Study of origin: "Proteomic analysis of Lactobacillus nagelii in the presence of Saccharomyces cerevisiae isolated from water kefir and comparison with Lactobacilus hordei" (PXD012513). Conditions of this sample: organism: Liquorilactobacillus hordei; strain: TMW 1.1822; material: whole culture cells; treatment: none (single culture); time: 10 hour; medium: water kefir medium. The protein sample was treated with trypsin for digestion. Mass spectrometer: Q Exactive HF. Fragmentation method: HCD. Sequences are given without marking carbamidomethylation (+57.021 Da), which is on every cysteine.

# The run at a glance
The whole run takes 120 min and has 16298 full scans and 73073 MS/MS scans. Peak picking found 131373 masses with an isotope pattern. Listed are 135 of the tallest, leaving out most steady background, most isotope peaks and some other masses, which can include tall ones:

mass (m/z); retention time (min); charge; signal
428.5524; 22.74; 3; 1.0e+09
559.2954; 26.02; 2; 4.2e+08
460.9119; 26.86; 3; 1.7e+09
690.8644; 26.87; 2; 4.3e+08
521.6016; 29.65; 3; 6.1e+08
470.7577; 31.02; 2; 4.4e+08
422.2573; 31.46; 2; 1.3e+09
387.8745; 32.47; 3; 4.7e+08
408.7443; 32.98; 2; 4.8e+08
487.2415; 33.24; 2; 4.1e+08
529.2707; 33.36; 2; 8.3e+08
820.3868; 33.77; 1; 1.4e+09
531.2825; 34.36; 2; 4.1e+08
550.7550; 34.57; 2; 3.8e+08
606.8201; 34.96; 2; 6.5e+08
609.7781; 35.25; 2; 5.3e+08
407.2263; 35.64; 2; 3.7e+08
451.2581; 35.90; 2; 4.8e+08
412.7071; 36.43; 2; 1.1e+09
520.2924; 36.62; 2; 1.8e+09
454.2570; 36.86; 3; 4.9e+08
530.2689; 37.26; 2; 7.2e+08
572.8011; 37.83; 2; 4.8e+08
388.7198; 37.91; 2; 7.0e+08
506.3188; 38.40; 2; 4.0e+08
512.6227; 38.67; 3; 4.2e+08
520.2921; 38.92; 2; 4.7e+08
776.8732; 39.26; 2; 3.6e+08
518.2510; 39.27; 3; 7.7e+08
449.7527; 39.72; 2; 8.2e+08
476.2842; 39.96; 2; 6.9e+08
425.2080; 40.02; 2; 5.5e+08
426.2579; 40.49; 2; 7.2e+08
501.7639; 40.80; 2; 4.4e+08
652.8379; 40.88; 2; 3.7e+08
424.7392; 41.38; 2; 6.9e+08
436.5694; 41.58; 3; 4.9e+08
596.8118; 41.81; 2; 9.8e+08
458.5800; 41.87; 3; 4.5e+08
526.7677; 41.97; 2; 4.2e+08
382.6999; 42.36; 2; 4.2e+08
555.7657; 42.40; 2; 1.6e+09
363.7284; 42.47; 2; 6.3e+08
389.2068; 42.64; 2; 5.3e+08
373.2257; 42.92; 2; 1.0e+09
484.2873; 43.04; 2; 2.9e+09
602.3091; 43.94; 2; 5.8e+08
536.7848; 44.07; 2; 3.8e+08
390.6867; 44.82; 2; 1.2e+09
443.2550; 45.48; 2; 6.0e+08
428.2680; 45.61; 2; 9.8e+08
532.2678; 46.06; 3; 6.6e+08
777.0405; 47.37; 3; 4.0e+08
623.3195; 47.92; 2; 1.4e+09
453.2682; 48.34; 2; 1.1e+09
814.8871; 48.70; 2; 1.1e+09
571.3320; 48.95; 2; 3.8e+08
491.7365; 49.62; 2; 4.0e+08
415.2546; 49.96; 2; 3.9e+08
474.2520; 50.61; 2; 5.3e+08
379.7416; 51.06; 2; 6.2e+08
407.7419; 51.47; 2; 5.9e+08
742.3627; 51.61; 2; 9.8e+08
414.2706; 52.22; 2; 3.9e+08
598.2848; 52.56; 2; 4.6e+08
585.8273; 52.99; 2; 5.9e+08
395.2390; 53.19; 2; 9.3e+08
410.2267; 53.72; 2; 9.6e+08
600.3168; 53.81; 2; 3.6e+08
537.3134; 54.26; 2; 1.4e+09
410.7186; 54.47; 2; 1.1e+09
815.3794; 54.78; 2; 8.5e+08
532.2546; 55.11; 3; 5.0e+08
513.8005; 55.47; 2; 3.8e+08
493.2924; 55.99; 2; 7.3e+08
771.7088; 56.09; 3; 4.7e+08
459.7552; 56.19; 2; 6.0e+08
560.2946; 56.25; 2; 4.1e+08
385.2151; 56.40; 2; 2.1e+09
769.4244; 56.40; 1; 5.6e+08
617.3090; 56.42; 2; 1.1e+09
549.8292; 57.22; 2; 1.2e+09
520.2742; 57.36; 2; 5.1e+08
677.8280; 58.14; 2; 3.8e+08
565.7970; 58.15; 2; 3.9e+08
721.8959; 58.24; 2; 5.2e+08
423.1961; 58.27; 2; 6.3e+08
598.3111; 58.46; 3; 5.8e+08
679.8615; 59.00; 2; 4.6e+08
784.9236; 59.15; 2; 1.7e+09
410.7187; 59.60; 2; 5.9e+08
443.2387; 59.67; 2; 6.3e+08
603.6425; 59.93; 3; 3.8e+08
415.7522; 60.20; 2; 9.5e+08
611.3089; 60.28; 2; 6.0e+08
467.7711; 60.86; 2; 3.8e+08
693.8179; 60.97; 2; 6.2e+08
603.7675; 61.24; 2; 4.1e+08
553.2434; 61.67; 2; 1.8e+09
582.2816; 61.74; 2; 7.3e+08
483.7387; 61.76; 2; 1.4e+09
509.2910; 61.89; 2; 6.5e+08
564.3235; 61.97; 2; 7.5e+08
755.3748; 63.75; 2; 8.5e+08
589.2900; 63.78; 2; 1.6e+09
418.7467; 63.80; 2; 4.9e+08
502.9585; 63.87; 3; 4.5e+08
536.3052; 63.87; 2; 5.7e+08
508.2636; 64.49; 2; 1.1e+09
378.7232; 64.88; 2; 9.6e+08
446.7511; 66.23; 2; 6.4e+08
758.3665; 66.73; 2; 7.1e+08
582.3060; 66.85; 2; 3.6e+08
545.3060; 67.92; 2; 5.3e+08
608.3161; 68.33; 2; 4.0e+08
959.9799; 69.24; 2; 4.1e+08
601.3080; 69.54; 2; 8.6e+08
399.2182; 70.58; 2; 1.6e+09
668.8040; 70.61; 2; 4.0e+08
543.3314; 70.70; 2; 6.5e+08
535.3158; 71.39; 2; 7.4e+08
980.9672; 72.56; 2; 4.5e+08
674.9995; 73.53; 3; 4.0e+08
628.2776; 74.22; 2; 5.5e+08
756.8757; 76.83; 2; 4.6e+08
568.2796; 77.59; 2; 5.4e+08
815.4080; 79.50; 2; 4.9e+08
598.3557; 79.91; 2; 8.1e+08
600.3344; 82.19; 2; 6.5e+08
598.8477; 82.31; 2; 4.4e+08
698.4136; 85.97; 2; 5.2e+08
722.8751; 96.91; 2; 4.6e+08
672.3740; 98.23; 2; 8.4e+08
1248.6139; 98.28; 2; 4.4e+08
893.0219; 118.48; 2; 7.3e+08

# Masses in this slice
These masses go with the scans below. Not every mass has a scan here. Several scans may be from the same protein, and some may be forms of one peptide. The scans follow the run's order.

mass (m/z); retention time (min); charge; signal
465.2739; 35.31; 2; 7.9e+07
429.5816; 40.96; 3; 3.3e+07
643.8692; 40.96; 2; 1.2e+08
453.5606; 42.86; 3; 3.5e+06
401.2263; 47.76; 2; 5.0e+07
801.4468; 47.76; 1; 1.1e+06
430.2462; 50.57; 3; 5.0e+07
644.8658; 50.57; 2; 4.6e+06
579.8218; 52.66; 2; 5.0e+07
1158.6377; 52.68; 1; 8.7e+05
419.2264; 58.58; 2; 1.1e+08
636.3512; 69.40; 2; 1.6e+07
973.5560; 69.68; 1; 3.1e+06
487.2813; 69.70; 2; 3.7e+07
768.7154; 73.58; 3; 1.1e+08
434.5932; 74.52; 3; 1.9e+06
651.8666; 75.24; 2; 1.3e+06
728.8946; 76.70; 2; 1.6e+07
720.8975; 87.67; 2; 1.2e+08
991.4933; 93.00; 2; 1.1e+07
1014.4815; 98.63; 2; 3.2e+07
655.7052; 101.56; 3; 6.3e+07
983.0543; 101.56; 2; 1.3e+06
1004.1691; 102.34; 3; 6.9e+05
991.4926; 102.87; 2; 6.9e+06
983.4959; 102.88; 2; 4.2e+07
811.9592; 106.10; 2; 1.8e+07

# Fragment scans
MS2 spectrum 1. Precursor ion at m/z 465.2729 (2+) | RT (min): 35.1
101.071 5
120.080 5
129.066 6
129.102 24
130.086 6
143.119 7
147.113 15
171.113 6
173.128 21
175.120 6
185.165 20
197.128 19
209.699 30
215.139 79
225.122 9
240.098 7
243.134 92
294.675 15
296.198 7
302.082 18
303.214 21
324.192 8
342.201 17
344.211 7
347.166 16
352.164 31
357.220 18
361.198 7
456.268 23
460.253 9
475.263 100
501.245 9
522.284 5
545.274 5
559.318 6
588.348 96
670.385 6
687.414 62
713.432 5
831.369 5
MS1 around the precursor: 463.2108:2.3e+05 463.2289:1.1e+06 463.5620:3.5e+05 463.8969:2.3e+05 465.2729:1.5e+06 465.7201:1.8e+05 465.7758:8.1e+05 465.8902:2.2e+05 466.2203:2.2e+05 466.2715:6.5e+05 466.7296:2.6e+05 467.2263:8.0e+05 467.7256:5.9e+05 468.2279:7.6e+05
Fragment annotation:
- 147.11: y(1) +K
- 303.21: y(2) +R
- 475.26: y(4) +GD
- 588.35: y(5) +I
- 294.68: y(5)^2
- 687.41: y(6) +V
- 344.21: y(6)^2
- 243.13: b(2) +EL
- 342.20: b(3) +V
- 129.10: y(1)-H2O
- 130.09: y(1)-NH3
- 670.39: y(6)-NH3
- 225.12: b(2)-H2O
- 324.19: b(3)-H2O
- 215.14: a(2)
- 456.27: parent-H2O^2
- 143.12: IG-CO internal
- 171.11: IG internal
Best candidate: ELVIGDRK
Match probability: 0.99
From: ATP synthase subunit alpha (atpA, A0A3S6QPP2, Liquorilactobacillus hordei)

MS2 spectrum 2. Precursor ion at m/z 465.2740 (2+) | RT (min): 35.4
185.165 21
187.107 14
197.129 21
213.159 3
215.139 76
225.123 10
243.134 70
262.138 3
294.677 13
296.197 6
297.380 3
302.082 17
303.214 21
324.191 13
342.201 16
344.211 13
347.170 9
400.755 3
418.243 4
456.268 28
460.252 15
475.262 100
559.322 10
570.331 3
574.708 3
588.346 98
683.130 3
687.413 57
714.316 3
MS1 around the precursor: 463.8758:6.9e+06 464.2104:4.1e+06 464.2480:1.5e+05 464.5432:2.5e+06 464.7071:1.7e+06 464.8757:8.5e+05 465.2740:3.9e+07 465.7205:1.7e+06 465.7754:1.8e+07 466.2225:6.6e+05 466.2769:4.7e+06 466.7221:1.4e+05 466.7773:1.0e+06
The same precursor as scan 1 and at about the same time. The peaks in common include scan 1's b(2), b(3), y(2), y(4), y(5), y(5)^2, y(6) and y(6)^2.
Fragment annotation:
- 303.21: y(2) +RK
- 418.24: y(3) +D
- 475.26: y(4) +G
- 588.35: y(5) +I
- 294.68: y(5)^2
- 687.41: y(6) +V
- 344.21: y(6)^2
- 400.76: y(7)^2 +L
- 243.13: b(2) +EL
- 342.20: b(3) +V
- 570.33: y(5)-H2O
- 225.12: b(2)-H2O
- 324.19: b(3)-H2O
- 215.14: a(2)
- 456.27: parent-H2O^2
- 185.17: LV-CO internal
- 213.16: LV internal
Best candidate: ELVIGDRK
Match probability: 0.99
From: ATP synthase subunit alpha (atpA, A0A3S6QPP2, Liquorilactobacillus hordei)

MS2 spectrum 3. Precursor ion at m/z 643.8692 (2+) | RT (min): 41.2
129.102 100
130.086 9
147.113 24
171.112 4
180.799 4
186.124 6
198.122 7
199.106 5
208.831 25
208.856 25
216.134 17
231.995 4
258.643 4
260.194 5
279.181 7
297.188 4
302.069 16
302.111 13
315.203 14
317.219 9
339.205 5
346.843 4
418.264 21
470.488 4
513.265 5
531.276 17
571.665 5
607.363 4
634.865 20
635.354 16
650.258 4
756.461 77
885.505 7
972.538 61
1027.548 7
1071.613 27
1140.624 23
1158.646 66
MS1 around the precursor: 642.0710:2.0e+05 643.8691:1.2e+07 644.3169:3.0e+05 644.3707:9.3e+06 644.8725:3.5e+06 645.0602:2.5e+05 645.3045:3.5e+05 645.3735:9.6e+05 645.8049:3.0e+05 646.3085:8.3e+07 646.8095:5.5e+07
Fragment annotation:
- 147.11: y(1) +K
- 260.19: y(2) +I
- 317.22: y(3) +G
- 418.26: y(4) +T
- 756.46: y(7) +PLQ
- 885.51: y(8) +E
- 972.54: y(9) +S
- 1071.61: y(10) +V
- 1158.65: y(11) +S
- 216.13: b(2) +KS
- 315.20: b(3) +V
- 531.28: b(5) +SE
- 1027.55: b(10)
- 1140.62: b(11) +I
- 129.10: y(1)-H2O
- 130.09: y(1)-NH3
- 198.12: b(2)-H2O
- 199.11: b(2)-NH3
- 297.19: b(3)-H2O
- 513.27: b(5)-H2O
- 634.87: parent-H2O^2
- 635.35: parent-NH3^2
- 171.11: GI internal
- 339.21: PLQ internal
Best candidate: KSVSEPLQTGIK
Match probability: 0.99
From: ATP synthase subunit alpha (atpA, A0A3S6QPP2, Liquorilactobacillus hordei)

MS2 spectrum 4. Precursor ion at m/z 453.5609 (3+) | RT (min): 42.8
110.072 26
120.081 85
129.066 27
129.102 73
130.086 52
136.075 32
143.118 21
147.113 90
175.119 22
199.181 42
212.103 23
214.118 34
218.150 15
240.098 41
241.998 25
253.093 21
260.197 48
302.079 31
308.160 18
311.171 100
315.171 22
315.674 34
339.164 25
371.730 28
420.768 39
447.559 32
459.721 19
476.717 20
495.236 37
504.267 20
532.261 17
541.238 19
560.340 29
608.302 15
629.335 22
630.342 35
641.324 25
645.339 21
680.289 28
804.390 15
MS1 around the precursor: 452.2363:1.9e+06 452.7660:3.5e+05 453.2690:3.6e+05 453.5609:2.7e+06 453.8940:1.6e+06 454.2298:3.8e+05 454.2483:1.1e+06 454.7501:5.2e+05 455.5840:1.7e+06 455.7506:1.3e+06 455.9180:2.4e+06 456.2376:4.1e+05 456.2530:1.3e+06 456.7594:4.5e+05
Fragment annotation:
- 147.11: y(1) +K
- 260.20: y(2) +L
- 504.27: y(4) +DE
- 641.32: y(5) +H
- 804.39: y(6) +Y
- 459.72: y(7)^2 +N
- 495.24: y(8)^2 +A
- 129.10: y(1)-H2O
- 130.09: y(1)-NH3
- 240.10: b(2)-NH3
- 476.72: b(8)-H2O^2
- 541.24: b(9)-H2O^2
- 447.56: parent-H2O^3
- 110.07: imm H
- 136.08: imm Y
Best candidate: QQLANYHDELK
Match probability: 0.99
From: ATP synthase subunit alpha (atpA, A0A3S6QPP2, Liquorilactobacillus hordei)

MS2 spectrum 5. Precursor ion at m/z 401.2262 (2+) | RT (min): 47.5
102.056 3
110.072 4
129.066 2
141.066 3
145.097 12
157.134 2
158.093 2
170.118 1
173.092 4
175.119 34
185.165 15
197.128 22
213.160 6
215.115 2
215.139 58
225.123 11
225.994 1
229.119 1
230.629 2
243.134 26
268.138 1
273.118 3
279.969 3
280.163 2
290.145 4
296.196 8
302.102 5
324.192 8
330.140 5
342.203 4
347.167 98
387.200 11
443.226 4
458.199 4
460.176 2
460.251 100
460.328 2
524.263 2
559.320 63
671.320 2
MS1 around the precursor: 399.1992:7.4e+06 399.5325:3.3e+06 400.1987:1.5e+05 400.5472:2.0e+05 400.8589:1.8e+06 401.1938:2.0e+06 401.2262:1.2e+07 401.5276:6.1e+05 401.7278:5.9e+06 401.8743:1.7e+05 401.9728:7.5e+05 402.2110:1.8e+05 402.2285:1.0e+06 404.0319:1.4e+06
Against scan 1, this peptide measures about 128.09 Da lighter. The peaks in common include scan 1's b(2) and b(3). Moved by the same mass, divided by the ion's charge: scan 1's y(2) to 175.12 (y(1) here), y(4) to 347.17 (y(3) here), y(5) to 460.25 (y(4) here), y(5)^2 to 230.63 (y(4)^2 here), y(6) to 559.32 (y(5) here).
Fragment annotation:
- 175.12: y(1) +R
- 290.15: y(2) +D
- 347.17: y(3) +G
- 460.25: y(4) +I
- 230.63: y(4)^2
- 559.32: y(5) +V
- 280.16: y(5)^2
- 243.13: b(2) +EL
- 342.20: b(3) +V
- 158.09: y(1)-NH3
- 273.12: y(2)-NH3
- 330.14: y(3)-NH3
- 443.23: y(4)-NH3
- 225.12: b(2)-H2O
- 324.19: b(3)-H2O
- 102.06: a(1)
- 215.14: a(2)
- 185.17: LV-CO internal
- 213.16: LV internal
Best candidate: ELVIGDR
Match probability: 0.99
From: ATP synthase subunit alpha (atpA, A0A3S6QPP2, Liquorilactobacillus hordei)

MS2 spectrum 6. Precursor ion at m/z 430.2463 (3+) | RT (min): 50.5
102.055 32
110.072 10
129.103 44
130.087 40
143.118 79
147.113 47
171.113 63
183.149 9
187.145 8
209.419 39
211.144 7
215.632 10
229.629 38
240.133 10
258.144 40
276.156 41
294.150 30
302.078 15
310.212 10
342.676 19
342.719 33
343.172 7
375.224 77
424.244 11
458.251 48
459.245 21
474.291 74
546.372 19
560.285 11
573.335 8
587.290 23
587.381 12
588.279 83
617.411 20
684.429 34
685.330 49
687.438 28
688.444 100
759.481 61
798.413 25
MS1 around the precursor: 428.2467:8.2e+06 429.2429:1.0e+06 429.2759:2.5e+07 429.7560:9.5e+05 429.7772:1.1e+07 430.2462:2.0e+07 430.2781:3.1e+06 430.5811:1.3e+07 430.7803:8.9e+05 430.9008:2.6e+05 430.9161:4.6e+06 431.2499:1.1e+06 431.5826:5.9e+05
Fragment annotation:
- 147.11: y(1) +K
- 276.16: y(2) +E
- 375.22: y(3) +V
- 474.29: y(4) +V
- 587.38: y(5) +L
- 684.43: y(6) +P
- 342.72: y(6)^2
- 129.10: y(1)-H2O
- 130.09: y(1)-NH3
- 258.14: y(2)-H2O
- 458.25: b(4)-H2O
- 229.63: b(4)-H2O^2
- 587.29: b(5)-H2O
- 588.28: b(5)-NH3
- 294.15: b(5)-H2O^2
- 685.33: b(6)-NH3
- 342.68: b(6)-H2O^2
- 343.17: b(6)-NH3^2
- 798.41: b(7)-NH3
- 424.24: parent-H2O^3
- 183.15: PL-CO internal
- 211.14: PL internal
- 310.21: PLV internal
- 102.06: imm E
- 110.07: imm H
Best candidate: QPLHEPLVVEK
Match probability: 0.99
From: ATP synthase subunit alpha (atpA, A0A3S6QPP2, Liquorilactobacillus hordei)

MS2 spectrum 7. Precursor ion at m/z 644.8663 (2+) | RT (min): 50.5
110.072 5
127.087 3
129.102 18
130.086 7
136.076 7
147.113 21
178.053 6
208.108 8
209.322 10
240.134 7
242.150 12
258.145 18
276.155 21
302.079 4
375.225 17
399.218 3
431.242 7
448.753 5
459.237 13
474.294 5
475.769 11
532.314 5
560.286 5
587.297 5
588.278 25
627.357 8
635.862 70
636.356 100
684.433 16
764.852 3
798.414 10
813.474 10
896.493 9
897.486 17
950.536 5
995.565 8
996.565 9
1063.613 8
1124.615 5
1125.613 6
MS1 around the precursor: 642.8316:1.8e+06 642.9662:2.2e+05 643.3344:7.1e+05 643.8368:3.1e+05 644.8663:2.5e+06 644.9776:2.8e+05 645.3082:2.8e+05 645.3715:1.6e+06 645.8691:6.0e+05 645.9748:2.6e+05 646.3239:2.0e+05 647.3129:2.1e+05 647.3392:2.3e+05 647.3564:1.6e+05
Same neutral mass as scan 6, in a different charge state and at about the same time. Shared peaks include that scan's y(1), y(2), y(3), y(4) and y(6).
Fragment annotation:
- 147.11: y(1) +K
- 276.16: y(2) +E
- 375.23: y(3) +V
- 474.29: y(4) +V
- 684.43: y(6) +PL
- 813.47: y(7) +E
- 950.54: y(8) +H
- 475.77: y(8)^2
- 1063.61: y(9) +L
- 532.31: y(9)^2
- 129.10: y(1)-H2O
- 130.09: y(1)-NH3
- 258.15: y(2)-H2O
- 208.11: b(2)-H2O
- 459.24: b(4)-NH3
- 587.30: b(5)-H2O
- 588.28: b(5)-NH3
- 798.41: b(7)-NH3
- 399.22: b(7)-H2O^2
- 896.49: b(8)-H2O
- 897.49: b(8)-NH3
- 448.75: b(8)-H2O^2
- 995.57: b(9)-H2O
- 996.57: b(9)-NH3
- 1124.62: b(10)-H2O
- 1125.61: b(10)-NH3
- 635.86: parent-H2O^2
- 636.36: parent-NH3^2
- 110.07: imm H
Best candidate: QPLHEPLVVEK
Match probability: 0.99
From: ATP synthase subunit alpha (atpA, A0A3S6QPP2, Liquorilactobacillus hordei)

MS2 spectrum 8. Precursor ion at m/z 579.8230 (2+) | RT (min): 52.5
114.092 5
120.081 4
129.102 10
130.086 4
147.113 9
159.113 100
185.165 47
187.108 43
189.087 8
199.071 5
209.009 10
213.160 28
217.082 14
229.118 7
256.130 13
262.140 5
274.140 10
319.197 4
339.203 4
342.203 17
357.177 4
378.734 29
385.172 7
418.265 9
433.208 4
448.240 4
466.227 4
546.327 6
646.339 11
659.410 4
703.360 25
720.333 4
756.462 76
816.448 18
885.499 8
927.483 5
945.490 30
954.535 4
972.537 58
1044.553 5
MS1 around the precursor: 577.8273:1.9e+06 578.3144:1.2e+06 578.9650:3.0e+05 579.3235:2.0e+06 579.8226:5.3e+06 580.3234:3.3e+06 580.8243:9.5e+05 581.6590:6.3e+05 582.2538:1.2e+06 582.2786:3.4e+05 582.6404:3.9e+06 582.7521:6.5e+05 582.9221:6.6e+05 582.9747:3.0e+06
Against scan 3, the neutral mass is about 128.09 Da lighter. The peaks in common include that scan's y(1), y(4), y(7), y(8) and y(9). Shifted by that mass: that scan's b(3) to 187.11 (b(2) here).
Fragment annotation:
- 147.11: y(1) +K
- 418.27: y(4) +TGI
- 546.33: y(5) +Q
- 659.41: y(6) +L
- 756.46: y(7) +P
- 378.73: y(7)^2
- 885.50: y(8) +E
- 972.54: y(9) +S
- 187.11: b(2) +SV
- 274.14: b(3) +S
- 129.10: y(1)-H2O
- 130.09: y(1)-NH3
- 954.54: y(9)-H2O
- 256.13: b(3)-H2O
- 385.17: b(4)-H2O
- 159.11: a(2)
- 189.09: SE-CO internal
- 199.07: SE-H2O internal
- 217.08: SE internal
- 339.20: PLQ internal
Best candidate: SVSEPLQTGIK
Match probability: 0.99
From: ATP synthase subunit alpha (atpA, A0A3S6QPP2, Liquorilactobacillus hordei)
Probably co-isolated: IVELGPTEATK [z=2] - b(2) 213.16, y(3) 319.20, b(3) 342.20, y(4) 448.24, y(6) 646.34, y(7) 703.36, y(8) 816.45, y(9) 945.49, y(10) 1044.55

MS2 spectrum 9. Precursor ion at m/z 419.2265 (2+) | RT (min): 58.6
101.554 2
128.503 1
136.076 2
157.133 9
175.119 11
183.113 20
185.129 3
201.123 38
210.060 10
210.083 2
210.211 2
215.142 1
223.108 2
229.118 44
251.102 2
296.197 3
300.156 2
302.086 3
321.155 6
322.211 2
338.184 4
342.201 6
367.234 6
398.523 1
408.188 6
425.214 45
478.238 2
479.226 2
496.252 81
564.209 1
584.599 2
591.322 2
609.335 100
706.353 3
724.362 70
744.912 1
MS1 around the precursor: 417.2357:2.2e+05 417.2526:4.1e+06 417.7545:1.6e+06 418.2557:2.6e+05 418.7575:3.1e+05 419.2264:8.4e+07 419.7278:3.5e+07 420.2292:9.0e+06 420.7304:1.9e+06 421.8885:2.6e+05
Fragment annotation:
- 175.12: y(1) +R
- 338.18: y(2) +Y
- 425.21: y(3) +S
- 496.25: y(4) +A
- 609.34: y(5) +L
- 724.36: y(6) +D
- 229.12: b(2) +LD
- 342.20: b(3) +L
- 321.16: y(2)-NH3
- 408.19: y(3)-NH3
- 478.24: y(4)-H2O
- 479.23: y(4)-NH3
- 591.32: y(5)-H2O
- 706.35: y(6)-H2O
- 201.12: a(2)
- 157.13: LA-CO internal
- 185.13: LA internal
- 223.11: SY-CO internal
- 251.10: SY internal
- 300.16: DLA internal
- 136.08: imm Y
Best candidate: LDLASYR
Match probability: 0.99
From: ATP synthase subunit alpha (atpA, A0A3S6QPP2, Liquorilactobacillus hordei)

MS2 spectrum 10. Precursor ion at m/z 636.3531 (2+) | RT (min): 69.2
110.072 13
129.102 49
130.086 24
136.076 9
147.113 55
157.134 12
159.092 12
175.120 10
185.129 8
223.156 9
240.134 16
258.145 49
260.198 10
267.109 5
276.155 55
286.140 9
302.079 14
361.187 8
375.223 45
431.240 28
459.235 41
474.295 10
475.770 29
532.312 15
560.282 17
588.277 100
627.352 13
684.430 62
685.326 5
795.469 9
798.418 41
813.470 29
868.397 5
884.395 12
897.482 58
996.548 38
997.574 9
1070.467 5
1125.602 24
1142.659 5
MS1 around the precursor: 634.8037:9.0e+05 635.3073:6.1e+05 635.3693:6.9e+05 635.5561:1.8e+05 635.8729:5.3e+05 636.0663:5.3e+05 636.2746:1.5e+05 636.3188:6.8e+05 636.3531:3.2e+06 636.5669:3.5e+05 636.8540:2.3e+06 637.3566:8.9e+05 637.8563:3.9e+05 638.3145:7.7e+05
Against scan 6, the neutral mass is about 17.03 Da lighter. Recurring here: that scan's y(1), y(2), y(3), y(4) and y(6).
Fragment annotation:
- 147.11: y(1) +K
- 276.16: y(2) +E
- 375.22: y(3) +V
- 474.30: y(4) +V
- 684.43: y(6) +PL
- 813.47: y(7) +E
- 475.77: y(8)^2 +H
- 532.31: y(9)^2 +L
- 459.24: b(4)
- 588.28: b(5) +E
- 685.33: b(6) +P
- 798.42: b(7) +L
- 897.48: b(8) +V
- 996.55: b(9) +V
- 1125.60: b(10) +E
- 129.10: y(1)-H2O
- 130.09: y(1)-NH3
- 258.15: y(2)-H2O
- 795.47: y(7)-H2O
- 1142.66: y(10)-H2O
- 431.24: a(4)
- 560.28: a(5)
- 627.35: parent-H2O^2
- 267.11: HE internal
- 110.07: imm H
Best candidate: [Gln->pyro-Glu]-QPLHEPLVVEK
Match probability: 0.99
From: ATP synthase subunit alpha (atpA, A0A3S6QPP2, Liquorilactobacillus hordei)

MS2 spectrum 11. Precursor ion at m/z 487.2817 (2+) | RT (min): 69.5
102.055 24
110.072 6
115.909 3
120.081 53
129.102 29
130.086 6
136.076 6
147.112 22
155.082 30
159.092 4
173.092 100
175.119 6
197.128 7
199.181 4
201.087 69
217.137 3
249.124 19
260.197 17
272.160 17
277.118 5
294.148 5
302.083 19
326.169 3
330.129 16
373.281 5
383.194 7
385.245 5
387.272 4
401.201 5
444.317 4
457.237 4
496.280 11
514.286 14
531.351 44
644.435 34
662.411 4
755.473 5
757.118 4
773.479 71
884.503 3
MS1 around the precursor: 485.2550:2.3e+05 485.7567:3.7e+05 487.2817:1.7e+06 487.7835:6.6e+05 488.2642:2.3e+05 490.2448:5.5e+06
Fragment annotation:
- 147.11: y(1) +K
- 260.20: y(2) +I
- 373.28: y(3) +L
- 444.32: y(4) +A
- 531.35: y(5) +S
- 644.44: y(6) +I
- 773.48: y(7) +E
- 201.09: b(2) +AE
- 330.13: b(3) +E
- 129.10: y(1)-H2O
- 130.09: y(1)-NH3
- 755.47: y(7)-H2O
- 884.50: y(8)-H2O
- 173.09: a(2)
- 272.16: ISA internal
- 385.25: ISAL internal
- 401.20: EISA internal
- 102.06: imm E
Best candidate: AEEISALIK
Match probability: 0.99
From: ATP synthase subunit alpha (atpA, A0A3S6QPP2, Liquorilactobacillus hordei)

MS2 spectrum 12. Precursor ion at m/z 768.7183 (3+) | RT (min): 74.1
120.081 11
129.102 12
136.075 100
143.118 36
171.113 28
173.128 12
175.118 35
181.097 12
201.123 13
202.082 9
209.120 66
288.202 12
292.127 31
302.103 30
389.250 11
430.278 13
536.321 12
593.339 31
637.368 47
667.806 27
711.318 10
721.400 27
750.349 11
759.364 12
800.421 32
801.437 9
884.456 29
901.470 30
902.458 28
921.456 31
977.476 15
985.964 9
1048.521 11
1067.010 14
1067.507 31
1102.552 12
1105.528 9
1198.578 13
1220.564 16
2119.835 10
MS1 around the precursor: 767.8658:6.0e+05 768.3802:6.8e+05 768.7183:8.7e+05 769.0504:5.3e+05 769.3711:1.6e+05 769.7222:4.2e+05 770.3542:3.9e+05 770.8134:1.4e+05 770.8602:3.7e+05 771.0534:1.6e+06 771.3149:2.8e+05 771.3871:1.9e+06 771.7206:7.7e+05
Fragment annotation: none made
Best candidate: none found

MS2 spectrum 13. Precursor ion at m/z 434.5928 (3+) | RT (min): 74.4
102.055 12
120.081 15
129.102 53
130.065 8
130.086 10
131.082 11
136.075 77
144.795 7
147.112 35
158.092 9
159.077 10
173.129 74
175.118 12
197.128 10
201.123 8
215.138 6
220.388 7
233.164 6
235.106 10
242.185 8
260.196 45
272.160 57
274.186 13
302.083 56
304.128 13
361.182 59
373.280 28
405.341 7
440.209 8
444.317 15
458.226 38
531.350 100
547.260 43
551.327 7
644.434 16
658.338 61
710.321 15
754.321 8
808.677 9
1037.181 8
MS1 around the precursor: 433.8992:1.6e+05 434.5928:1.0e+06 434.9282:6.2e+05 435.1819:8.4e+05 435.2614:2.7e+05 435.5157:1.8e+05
Relative to scan 11, this peptide measures about 328.21 Da heavier. The peaks in common include that scan's y(1), y(2), y(3), y(4), y(5) and y(6). Shifted by that mass: that scan's b(3) to 658.34 (b(6) here).
Fragment annotation:
- 147.11: y(1) +K
- 260.20: y(2) +I
- 373.28: y(3) +L
- 444.32: y(4) +A
- 531.35: y(5) +S
- 644.43: y(6) +I
- 551.33: y(10)^2
- 201.12: b(2) +SI
- 658.34: b(6)
- 129.10: y(1)-H2O
- 130.09: y(1)-NH3
- 242.19: y(2)-H2O
- 173.13: a(2)
- 131.08: SA-CO internal
- 159.08: SA internal
- 272.16: ISA internal
- 458.23: KAEE internal
- 102.06: imm E
Best candidate: SIKAEEISALIK
Match probability: 0.99
From: ATP synthase subunit alpha (atpA, A0A3S6QPP2, Liquorilactobacillus hordei)

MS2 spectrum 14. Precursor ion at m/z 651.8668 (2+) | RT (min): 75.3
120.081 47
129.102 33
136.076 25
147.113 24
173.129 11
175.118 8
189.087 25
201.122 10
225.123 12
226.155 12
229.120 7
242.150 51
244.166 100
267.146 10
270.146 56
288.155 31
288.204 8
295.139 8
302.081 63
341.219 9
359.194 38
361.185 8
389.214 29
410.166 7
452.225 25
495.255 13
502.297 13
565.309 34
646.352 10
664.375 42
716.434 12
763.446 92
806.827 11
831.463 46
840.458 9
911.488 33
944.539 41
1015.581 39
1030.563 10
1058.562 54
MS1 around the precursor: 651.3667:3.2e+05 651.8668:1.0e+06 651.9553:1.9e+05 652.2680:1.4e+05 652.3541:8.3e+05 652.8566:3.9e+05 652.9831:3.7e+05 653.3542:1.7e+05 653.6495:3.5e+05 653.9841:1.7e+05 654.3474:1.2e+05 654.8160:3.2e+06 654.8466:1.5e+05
Fragment annotation:
- 147.11: y(1) +K
- 389.21: y(3) +NQ
- 502.30: y(4) +I
- 716.43: y(6) +TI
- 831.46: y(7) +D
- 944.54: y(8) +I
- 1015.58: y(9) +A
- 189.09: b(2) +TS
- 288.16: b(3) +V
- 359.19: b(4) +A
- 129.10: y(1)-H2O
- 270.15: b(3)-H2O
- 341.22: IIN internal
Best candidate: TSVAIDTIINQK
Match probability: 0.99
From: ATP synthase subunit alpha (atpA, A0A3S6QPP2, Liquorilactobacillus hordei)

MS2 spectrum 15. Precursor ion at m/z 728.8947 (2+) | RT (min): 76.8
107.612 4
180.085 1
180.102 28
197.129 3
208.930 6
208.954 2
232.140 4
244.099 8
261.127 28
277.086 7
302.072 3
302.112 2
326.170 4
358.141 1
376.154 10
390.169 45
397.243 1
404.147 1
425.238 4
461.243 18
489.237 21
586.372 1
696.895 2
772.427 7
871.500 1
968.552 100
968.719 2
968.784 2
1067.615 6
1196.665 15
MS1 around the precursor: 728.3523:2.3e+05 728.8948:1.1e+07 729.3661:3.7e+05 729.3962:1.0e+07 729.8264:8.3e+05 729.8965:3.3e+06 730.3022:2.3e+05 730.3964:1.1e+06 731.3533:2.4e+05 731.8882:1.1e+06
Fragment annotation:
- 232.14: y(2) +GR
- 586.37: y(5) +QLI
- 772.43: y(7) +GE
- 871.50: y(8) +V
- 968.55: y(9) +P
- 1067.62: y(10) +V
- 1196.67: y(11) +E
- 261.13: b(2) +IM[Oxidation]
- 390.17: b(3) +E
- 489.24: b(4) +V
- 197.13: b(2)-CH4SO
- 326.17: b(3)-CH4SO
- 425.24: b(4)-CH4SO
- 461.24: a(4)
- 696.90: parent-CH4SO^2
- 277.09: M[Oxidation]E internal
- 358.14: M[Oxidation]EV-H2O internal
- 376.15: M[Oxidation]EV internal
Best candidate: IM[Oxidation]EVPVGEQLIGR
Match probability: 0.99
From: ATP synthase subunit alpha (atpA, A0A3S6QPP2, Liquorilactobacillus hordei)

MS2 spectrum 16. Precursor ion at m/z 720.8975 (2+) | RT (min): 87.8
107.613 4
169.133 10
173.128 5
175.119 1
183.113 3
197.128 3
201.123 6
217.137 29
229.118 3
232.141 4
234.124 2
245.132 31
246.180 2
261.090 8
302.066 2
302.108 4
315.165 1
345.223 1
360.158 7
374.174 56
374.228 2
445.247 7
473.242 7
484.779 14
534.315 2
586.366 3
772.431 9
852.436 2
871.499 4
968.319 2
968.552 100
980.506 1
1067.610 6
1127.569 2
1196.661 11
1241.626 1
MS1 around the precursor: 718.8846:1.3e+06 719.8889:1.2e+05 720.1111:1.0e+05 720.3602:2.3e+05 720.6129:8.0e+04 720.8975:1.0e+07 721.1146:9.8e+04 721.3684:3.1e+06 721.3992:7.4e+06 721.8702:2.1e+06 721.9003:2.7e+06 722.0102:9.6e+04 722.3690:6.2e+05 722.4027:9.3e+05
Against scan 15, this peptide measures about 15.99 Da lighter. Shared peaks include scan 15's y(2), y(5), y(7), y(8), y(9) and y(11). Moved by the same mass: that scan's b(2) to 245.13, b(3) to 374.17, b(4) to 473.24.
Fragment annotation:
- 175.12: y(1) +R
- 232.14: y(2) +G
- 345.22: y(3) +I
- 586.37: y(5) +QL
- 772.43: y(7) +GE
- 871.50: y(8) +V
- 968.55: y(9) +P
- 484.78: y(9)^2
- 534.32: y(10)^2 +V
- 1196.66: y(11) +E
- 245.13: b(2) +IM
- 374.17: b(3) +E
- 473.24: b(4) +V
- 217.14: a(2)
- 445.25: a(4)
- 169.13: VP-CO internal
- 197.13: VP internal
- 201.12: EV-CO internal
- 229.12: EV internal
- 261.09: ME internal
- 360.16: MEV internal
Best candidate: IMEVPVGEQLIGR
Match probability: 0.99
From: ATP synthase subunit alpha (atpA, A0A3S6QPP2, Liquorilactobacillus hordei)

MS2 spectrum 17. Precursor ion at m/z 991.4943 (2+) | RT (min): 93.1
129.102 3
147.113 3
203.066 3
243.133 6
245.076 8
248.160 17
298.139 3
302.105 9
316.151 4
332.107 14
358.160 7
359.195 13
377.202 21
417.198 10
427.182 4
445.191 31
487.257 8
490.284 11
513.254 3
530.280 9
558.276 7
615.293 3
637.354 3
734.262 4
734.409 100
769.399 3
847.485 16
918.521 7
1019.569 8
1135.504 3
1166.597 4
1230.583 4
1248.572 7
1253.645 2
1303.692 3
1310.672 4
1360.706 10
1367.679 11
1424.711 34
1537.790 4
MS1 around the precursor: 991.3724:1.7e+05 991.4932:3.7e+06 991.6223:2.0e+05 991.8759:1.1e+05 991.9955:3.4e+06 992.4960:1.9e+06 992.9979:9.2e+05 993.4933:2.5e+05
Fragment annotation:
- 147.11: y(1) +K
- 248.16: y(2) +T
- 377.20: y(3) +E
- 490.28: y(4) +I
- 637.35: y(5) +F
- 734.41: y(6) +P
- 847.49: y(7) +L
- 918.52: y(8) +A
- 1019.57: y(9) +T
- 1166.60: y(10) +M[Oxidation]
- 1253.65: y(11) +S
- 1310.67: y(12) +G
- 1367.68: y(13) +G
- 1424.71: y(14) +G
- 1537.79: y(15) +L
- 769.40: y(15)^2
- 316.15: b(3) +LSD
- 445.19: b(4) +E
- 558.28: b(5) +L
- 615.29: b(6) +G
- 1135.50: b(12)
- 1248.57: b(13) +L
- 129.10: y(1)-H2O
- 359.20: y(3)-H2O
- 1303.69: y(13)-CH4SO
- 1360.71: y(14)-CH4SO
- 298.14: b(3)-H2O
- 427.18: b(4)-H2O
- 1230.58: b(13)-H2O
- 417.20: a(4)
- 530.28: a(5)
- 203.07: SD internal
- 243.13: EL internal
- 245.08: DE internal
- 332.11: SDE internal
- 358.16: DEL internal
- 487.26: PFIE internal
Best candidate: LSDELGGGSM[Oxidation]TALPFIETK
Match probability: 0.99
From: ATP synthase subunit alpha (atpA, A0A3S6QPP2, Liquorilactobacillus hordei)

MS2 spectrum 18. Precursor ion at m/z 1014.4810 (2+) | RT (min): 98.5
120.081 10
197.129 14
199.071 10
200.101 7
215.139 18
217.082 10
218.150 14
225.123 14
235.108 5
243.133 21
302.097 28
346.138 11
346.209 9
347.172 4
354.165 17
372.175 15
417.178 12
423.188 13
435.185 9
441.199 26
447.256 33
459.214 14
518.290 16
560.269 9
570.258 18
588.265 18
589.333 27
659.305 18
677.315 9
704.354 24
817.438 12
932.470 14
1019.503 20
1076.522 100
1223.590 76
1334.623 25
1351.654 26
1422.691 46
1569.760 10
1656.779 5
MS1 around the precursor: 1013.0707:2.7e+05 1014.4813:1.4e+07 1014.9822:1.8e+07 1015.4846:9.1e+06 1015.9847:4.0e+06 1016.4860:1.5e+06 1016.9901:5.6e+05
Fragment annotation:
- 218.15: y(2) +AK
- 346.21: y(3) +Q
- 447.26: y(4) +T
- 518.29: y(5) +A
- 589.33: y(6) +A
- 704.35: y(7) +D
- 817.44: y(8) +L
- 932.47: y(9) +D
- 1019.50: y(10) +S
- 1076.52: y(11) +G
- 1223.59: y(12) +F
- 1351.65: y(13) +Q
- 1422.69: y(14) +A
- 1569.76: y(15) +F
- 1656.78: y(16) +S
- 243.13: b(2) +EL
- 372.18: b(3) +E
- 459.21: b(4) +S
- 677.32: b(6) +FA
- 1334.62: y(13)-NH3
- 225.12: b(2)-H2O
- 354.17: b(3)-H2O
- 441.20: b(4)-H2O
- 588.27: b(5)-H2O
- 659.31: b(6)-H2O
- 215.14: a(2)
- 199.07: ES-H2O internal
- 200.10: AQ internal
- 217.08: ES internal
- 235.11: SF internal
- 347.17: FAQ internal
- 435.19: ESFA internal
- 120.08: imm F
Best candidate: ELESFAQFGSDLDAATQAK
Match probability: 0.99
From: ATP synthase subunit alpha (atpA, A0A3S6QPP2, Liquorilactobacillus hordei)

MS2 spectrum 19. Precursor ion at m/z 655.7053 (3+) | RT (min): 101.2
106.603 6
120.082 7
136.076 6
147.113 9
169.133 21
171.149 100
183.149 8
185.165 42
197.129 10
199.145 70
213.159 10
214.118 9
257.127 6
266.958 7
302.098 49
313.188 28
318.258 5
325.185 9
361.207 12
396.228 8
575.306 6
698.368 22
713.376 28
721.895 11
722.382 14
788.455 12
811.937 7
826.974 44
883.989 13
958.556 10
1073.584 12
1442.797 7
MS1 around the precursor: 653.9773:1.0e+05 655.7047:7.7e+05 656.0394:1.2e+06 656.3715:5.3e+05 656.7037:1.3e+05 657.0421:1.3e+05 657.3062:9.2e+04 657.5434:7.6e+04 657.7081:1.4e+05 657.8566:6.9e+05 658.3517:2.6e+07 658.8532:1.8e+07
Fragment annotation:
- 147.11: y(1) +K
- 361.21: y(3) +VD
- 788.46: y(7)
- 958.56: y(9) +GL
- 1073.58: y(10) +D
- 1442.80: y(14)
- 721.90: y(14)^2
- 826.97: y(16)^2 +PL
- 883.99: y(17)^2 +N
- 199.15: b(2) +VV
- 313.19: b(3) +N
- 713.38: y(14)-NH3^2
- 171.15: a(2)
- 214.12: VN internal
- 257.13: GQA internal
- 325.19: NPL internal
- 396.23: PLGQ internal
Best candidate: VVNPLGQAIDGLGEIKVDK
Match probability: 0.90
From: ATP synthase subunit alpha (atpA, A0A3S6QPP2, Liquorilactobacillus hordei)

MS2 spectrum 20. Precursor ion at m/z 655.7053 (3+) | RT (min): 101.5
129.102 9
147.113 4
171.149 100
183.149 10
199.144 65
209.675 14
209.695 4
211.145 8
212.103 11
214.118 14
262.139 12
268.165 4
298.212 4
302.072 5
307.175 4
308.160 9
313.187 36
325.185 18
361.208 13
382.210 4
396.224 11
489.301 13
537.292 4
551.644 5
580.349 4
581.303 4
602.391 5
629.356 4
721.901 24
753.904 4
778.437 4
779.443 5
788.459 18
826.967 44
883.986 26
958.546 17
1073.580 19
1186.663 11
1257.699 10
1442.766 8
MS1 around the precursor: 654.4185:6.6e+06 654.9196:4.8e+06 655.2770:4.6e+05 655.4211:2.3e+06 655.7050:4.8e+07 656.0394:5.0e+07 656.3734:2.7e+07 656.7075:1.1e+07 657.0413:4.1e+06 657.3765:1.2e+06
Same precursor as scan 19 and at about the same time. Recurring here: scan 19's y(3), y(7), y(9), y(10), y(14), y(14)^2, y(16)^2 and y(17)^2.
Fragment annotation:
- 147.11: y(1) +K
- 262.14: y(2) +D
- 361.21: y(3) +V
- 489.30: y(4) +K
- 602.39: y(5) +I
- 788.46: y(7) +GE
- 958.55: y(9) +GL
- 1073.58: y(10) +D
- 537.29: y(10)^2
- 1186.66: y(11) +I
- 1257.70: y(12) +A
- 629.36: y(12)^2
- 1442.77: y(14) +GQ
- 721.90: y(14)^2
- 778.44: y(15)^2 +L
- 826.97: y(16)^2 +P
- 551.64: y(16)^3
- 883.99: y(17)^2 +N
- 199.14: b(2) +VV
- 313.19: b(3) +N
- 580.35: b(6) +PLG
- 779.44: b(8) +QA
- 129.10: y(1)-H2O
- 171.15: a(2)
- 183.15: PL-CO internal
- 211.15: PL internal
- 212.10: NP internal
- 214.12: VN internal
- 268.17: PLG internal
- 325.19: NPL internal
- 382.21: NPLG internal
- 396.22: PLGQ internal
Best candidate: VVNPLGQAIDGLGEIKVDK
Match probability: 0.99
From: ATP synthase subunit alpha (atpA, A0A3S6QPP2, Liquorilactobacillus hordei)

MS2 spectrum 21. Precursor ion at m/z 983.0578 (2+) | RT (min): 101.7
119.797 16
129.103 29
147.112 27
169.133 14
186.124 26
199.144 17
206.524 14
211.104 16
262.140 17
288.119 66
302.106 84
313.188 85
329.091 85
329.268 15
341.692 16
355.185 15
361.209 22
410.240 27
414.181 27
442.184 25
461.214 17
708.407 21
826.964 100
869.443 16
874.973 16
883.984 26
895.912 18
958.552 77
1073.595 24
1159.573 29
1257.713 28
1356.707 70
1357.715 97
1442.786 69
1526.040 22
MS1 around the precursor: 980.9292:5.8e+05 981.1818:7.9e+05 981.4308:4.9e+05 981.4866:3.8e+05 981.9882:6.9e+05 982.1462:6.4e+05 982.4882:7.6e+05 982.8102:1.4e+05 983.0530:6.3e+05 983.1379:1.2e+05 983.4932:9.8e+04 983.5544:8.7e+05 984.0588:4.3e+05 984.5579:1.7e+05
The same neutral mass as scan 19, in a different charge state. Shared peaks include scan 19's b(3), y(1), y(3), y(9), y(10), y(14), y(16)^2 and y(17)^2.
Fragment annotation:
- 147.11: y(1) +K
- 262.14: y(2) +D
- 361.21: y(3) +V
- 958.55: y(9)
- 1073.60: y(10) +D
- 1257.71: y(12) +AI
- 1442.79: y(14) +GQ
- 826.96: y(16)^2 +PL
- 883.98: y(17)^2 +N
- 199.14: b(2) +VV
- 313.19: b(3) +N
- 410.24: b(4) +P
- 708.41: b(7) +LGQ
- 129.10: y(1)-H2O
- 874.97: y(17)-H2O^2
Best candidate: VVNPLGQAIDGLGEIKVDK
Match probability: 0.99
From: ATP synthase subunit alpha (atpA, A0A3S6QPP2, Liquorilactobacillus hordei)

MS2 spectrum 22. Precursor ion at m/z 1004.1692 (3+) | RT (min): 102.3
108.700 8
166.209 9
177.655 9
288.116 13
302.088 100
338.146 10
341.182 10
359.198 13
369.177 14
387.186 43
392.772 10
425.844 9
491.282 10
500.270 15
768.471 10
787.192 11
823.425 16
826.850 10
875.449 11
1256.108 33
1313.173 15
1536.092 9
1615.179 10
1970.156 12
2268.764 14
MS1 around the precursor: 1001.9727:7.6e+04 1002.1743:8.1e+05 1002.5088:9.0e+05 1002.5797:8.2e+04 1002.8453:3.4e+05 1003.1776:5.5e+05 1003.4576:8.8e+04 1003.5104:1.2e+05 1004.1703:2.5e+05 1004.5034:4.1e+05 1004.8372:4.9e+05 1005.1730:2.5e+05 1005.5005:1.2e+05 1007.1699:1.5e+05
Fragment annotation:
- 491.28: y(5)
- 823.43: y(8) +GFQ
- 1256.11: y(23)^2
- 288.12: b(3) +ETG
- 387.19: b(4) +V
- 500.27: b(5) +L
- 369.18: b(4)-H2O
Best candidate: ETGVLPETDKLDEAIKDFAN[Deamidated]GFQATTAK
Match probability: 0.60
From: ATP synthase subunit alpha (atpA, A0A3S6QPP2, Liquorilactobacillus hordei), if the peptide is right

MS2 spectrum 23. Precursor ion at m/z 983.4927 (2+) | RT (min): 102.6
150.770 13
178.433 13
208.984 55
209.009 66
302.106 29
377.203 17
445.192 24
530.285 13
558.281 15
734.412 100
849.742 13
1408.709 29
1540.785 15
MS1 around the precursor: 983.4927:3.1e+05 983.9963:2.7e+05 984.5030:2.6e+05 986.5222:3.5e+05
Relative to scan 17, the neutral mass is about 16.00 Da lighter. Recurring here: scan 17's b(4), b(5), y(3) and y(6). Moved by the same mass: that scan's y(14) to 1408.71.
Fragment annotation:
- 377.20: y(3) +ETK
- 734.41: y(6) +PFI
- 1408.71: y(14)
- 445.19: b(4)
- 558.28: b(5) +L
- 530.29: a(5)
Best candidate: LSDELGGGSMTALPFIETK
Match probability: 0.60
From: ATP synthase subunit alpha (atpA, A0A3S6QPP2, Liquorilactobacillus hordei), if the peptide is right

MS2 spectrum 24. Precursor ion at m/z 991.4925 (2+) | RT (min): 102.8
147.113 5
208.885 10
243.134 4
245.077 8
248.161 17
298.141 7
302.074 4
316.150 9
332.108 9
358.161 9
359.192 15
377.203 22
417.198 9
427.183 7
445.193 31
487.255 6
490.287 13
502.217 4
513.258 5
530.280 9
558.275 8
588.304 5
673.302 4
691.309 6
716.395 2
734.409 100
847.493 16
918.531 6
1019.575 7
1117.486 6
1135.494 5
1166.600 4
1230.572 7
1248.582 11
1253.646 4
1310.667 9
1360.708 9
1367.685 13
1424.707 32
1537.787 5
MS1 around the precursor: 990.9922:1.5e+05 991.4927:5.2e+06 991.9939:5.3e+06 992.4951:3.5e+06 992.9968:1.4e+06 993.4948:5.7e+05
Same precursor as scan 17, but 10 min later. Shared peaks include that scan's y(7), y(8), y(9), y(11), y(12), y(13), y(14) and y(15).
Fragment annotation:
- 147.11: y(1) +K
- 248.16: y(2) +T
- 377.20: y(3) +E
- 490.29: y(4) +I
- 734.41: y(6) +PF
- 847.49: y(7) +L
- 918.53: y(8) +A
- 1019.58: y(9) +T
- 1253.65: y(11) +SM[Oxidation]
- 1310.67: y(12) +G
- 1367.69: y(13) +G
- 1424.71: y(14) +G
- 1537.79: y(15) +L
- 316.15: b(3) +LSD
- 445.19: b(4) +E
- 558.28: b(5) +L
- 1135.49: b(12)
- 1248.58: b(13) +L
- 359.19: y(3)-H2O
- 716.40: y(6)-H2O
- 1360.71: y(14)-CH4SO
- 298.14: b(3)-H2O
- 427.18: b(4)-H2O
- 1117.49: b(12)-H2O
- 1230.57: b(13)-H2O
- 417.20: a(4)
- 530.28: a(5)
- 243.13: EL internal
- 245.08: DE internal
- 332.11: SDE internal
- 358.16: DEL internal
- 487.26: PFIE internal
- 588.30: PFIET internal
Best candidate: LSDELGGGSM[Oxidation]TALPFIETK
Match probability: 0.99
From: ATP synthase subunit alpha (atpA, A0A3S6QPP2, Liquorilactobacillus hordei)

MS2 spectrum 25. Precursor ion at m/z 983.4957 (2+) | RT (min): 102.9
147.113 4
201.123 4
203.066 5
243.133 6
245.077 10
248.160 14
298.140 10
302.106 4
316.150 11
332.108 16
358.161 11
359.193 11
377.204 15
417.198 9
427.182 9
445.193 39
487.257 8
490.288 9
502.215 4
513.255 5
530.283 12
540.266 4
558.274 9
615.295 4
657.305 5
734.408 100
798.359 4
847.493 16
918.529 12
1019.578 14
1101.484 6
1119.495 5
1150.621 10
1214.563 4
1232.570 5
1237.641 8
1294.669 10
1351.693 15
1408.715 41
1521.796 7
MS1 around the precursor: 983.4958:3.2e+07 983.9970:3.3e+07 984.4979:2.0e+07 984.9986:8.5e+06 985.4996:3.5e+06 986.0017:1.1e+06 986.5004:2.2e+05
Relative to scan 24, this peptide measures about 15.99 Da lighter. Recurring here: that scan's y(1), y(2), y(3), y(4), y(6), y(7), y(8) and y(9). Shifted by that mass: scan 24's b(12) to 1119.50, b(13) to 1232.57, y(11) to 1237.64, y(12) to 1294.67, y(13) to 1351.69.
Fragment annotation:
- 147.11: y(1) +K
- 248.16: y(2) +T
- 377.20: y(3) +E
- 490.29: y(4) +I
- 734.41: y(6) +PF
- 847.49: y(7) +L
- 918.53: y(8) +A
- 1019.58: y(9) +T
- 1150.62: y(10) +M
- 1237.64: y(11) +S
- 1294.67: y(12) +G
- 1351.69: y(13) +G
- 1408.72: y(14) +G
- 1521.80: y(15) +L
- 201.12: b(2) +LS
- 316.15: b(3) +D
- 445.19: b(4) +E
- 558.27: b(5) +L
- 615.30: b(6) +G
- 1119.50: b(12)
- 1232.57: b(13) +L
- 359.19: y(3)-H2O
- 298.14: b(3)-H2O
- 427.18: b(4)-H2O
- 540.27: b(5)-H2O
- 798.36: b(9)-H2O
- 1101.48: b(12)-H2O
- 1214.56: b(13)-H2O
- 417.20: a(4)
- 530.28: a(5)
- 203.07: SD internal
- 243.13: EL internal
- 245.08: DE internal
- 332.11: SDE internal
- 358.16: DEL internal
- 487.26: PFIE internal
Best candidate: LSDELGGGSMTALPFIETK
Match probability: 0.99
From: ATP synthase subunit alpha (atpA, A0A3S6QPP2, Liquorilactobacillus hordei)

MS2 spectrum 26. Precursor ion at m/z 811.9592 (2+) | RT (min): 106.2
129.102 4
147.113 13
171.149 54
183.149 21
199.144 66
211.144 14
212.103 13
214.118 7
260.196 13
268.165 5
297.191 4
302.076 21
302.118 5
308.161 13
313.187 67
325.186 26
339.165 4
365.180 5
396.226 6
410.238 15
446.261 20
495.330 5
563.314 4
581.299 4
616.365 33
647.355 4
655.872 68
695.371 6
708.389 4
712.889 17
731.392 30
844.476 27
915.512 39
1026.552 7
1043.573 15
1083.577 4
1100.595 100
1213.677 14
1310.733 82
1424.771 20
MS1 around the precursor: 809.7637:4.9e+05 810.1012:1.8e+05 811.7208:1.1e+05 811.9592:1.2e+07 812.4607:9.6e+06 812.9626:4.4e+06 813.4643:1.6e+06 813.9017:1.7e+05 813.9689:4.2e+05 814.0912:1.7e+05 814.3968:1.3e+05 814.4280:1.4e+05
Against scan 19, the neutral mass is about 342.19 Da lighter. The peaks in common include that scan's b(2), b(3) and y(1). Shifted by that mass, divided by the ion's charge: scan 19's y(7) to 446.26 (y(4) here), y(9) to 616.37 (y(6) here), y(10) to 731.39 (y(7) here), y(14) to 1100.60 (y(11) here), y(16)^2 to 655.87 (y(13)^2 here).
Fragment annotation:
- 147.11: y(1) +K
- 260.20: y(2) +I
- 446.26: y(4) +GE
- 616.37: y(6) +GL
- 731.39: y(7) +D
- 844.48: y(8) +I
- 915.51: y(9) +A
- 1043.57: y(10) +Q
- 1100.60: y(11) +G
- 1213.68: y(12) +L
- 1310.73: y(13) +P
- 655.87: y(13)^2
- 1424.77: y(14) +N
- 712.89: y(14)^2
- 199.14: b(2) +VV
- 313.19: b(3) +N
- 410.24: b(4) +P
- 129.10: y(1)-H2O
- 1026.55: y(10)-NH3
- 1083.58: y(11)-NH3
- 647.36: y(13)-NH3^2
- 563.31: b(6)-NH3
- 171.15: a(2)
- 183.15: PL-CO internal
- 211.14: PL internal
- 212.10: NP internal
- 214.12: VN internal
- 268.17: PLG internal
- 325.19: NPL internal
- 396.23: PLGQ internal
Best candidate: VVNPLGQAIDGLGEIK
Match probability: 0.99
From: ATP synthase subunit alpha (atpA, A0A3S6QPP2, Liquorilactobacillus hordei)

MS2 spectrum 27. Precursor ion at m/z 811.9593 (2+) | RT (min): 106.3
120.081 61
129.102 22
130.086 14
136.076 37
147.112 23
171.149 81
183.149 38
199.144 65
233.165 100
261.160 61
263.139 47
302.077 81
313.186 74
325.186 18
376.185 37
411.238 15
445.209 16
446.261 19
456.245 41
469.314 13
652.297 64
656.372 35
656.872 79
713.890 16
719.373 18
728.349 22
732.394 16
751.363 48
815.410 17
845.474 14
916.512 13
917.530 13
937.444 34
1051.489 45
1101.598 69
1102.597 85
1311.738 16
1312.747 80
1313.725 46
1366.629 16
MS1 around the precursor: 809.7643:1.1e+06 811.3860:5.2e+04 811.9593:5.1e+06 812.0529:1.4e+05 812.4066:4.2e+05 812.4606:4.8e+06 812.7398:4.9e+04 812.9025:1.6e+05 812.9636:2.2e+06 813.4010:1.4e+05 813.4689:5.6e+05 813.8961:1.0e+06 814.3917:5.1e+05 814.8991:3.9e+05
Same precursor as scan 26 and at about the same time. The peaks in common include scan 26's b(2), b(3), y(1) and y(4).
Fragment annotation:
- 147.11: y(1) +K
- 446.26: y(4) +GEI
- 199.14: b(2) +VV
- 313.19: b(3) +N
- 129.10: y(1)-H2O
- 130.09: y(1)-NH3
- 171.15: a(2)
Best candidate: VVNPLGQAIDGLGEIK
Match probability: 0.90
From: ATP synthase subunit alpha (atpA, A0A3S6QPP2, Liquorilactobacillus hordei)

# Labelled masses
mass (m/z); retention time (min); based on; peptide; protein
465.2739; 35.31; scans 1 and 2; ELVIGDRK; atpA
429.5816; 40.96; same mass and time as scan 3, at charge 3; KSVSEPLQTGIK; atpA
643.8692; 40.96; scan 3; KSVSEPLQTGIK; atpA
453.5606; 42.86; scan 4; QQLANYHDELK; atpA
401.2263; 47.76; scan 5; ELVIGDR; atpA
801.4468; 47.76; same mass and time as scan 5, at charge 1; ELVIGDR; atpA
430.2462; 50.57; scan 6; QPLHEPLVVEK; atpA
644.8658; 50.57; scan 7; QPLHEPLVVEK; atpA
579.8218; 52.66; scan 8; SVSEPLQTGIK; atpA
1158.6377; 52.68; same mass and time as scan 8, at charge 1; SVSEPLQTGIK; atpA
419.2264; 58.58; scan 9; LDLASYR; atpA
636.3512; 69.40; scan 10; [Gln->pyro-Glu]-QPLHEPLVVEK; atpA
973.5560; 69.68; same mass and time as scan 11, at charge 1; AEEISALIK; atpA
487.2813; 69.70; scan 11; AEEISALIK; atpA
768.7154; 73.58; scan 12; unknown; -
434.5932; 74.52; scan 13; SIKAEEISALIK; atpA
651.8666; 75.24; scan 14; TSVAIDTIINQK; atpA
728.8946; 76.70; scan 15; IM[Oxidation]EVPVGEQLIGR; atpA
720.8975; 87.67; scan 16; IMEVPVGEQLIGR; atpA
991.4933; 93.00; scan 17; LSDELGGGSM[Oxidation]TALPFIETK; atpA
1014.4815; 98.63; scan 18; ELESFAQFGSDLDAATQAK; atpA
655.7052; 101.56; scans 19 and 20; VVNPLGQAIDGLGEIKVDK; atpA
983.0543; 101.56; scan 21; VVNPLGQAIDGLGEIKVDK; atpA
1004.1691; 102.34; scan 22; ETGVLPETDKLDEAIKDFAN[Deamidated]GFQATTAK (uncertain); atpA, if the peptide is right
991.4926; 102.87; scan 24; LSDELGGGSM[Oxidation]TALPFIETK; atpA
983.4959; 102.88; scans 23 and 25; LSDELGGGSMTALPFIETK; atpA
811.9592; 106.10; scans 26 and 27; VVNPLGQAIDGLGEIK; atpA

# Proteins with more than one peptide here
- Scans 1, 2, 3, 4, 5, 6, 7, 8, 9, 10, 11, 13, 14, 15, 16, 17, 18, 19, 20, 21, 24, 25, 26 and 27: 15 peptides of ATP synthase subunit alpha (atpA, A0A3S6QPP2, Liquorilactobacillus hordei). These scans cover residues 2-24, 94-125, 140-151, 165-172, 176-187, 304-322, 384-409 and 422-432 of its 504 residues. Scans 22 and 23 may belong here too.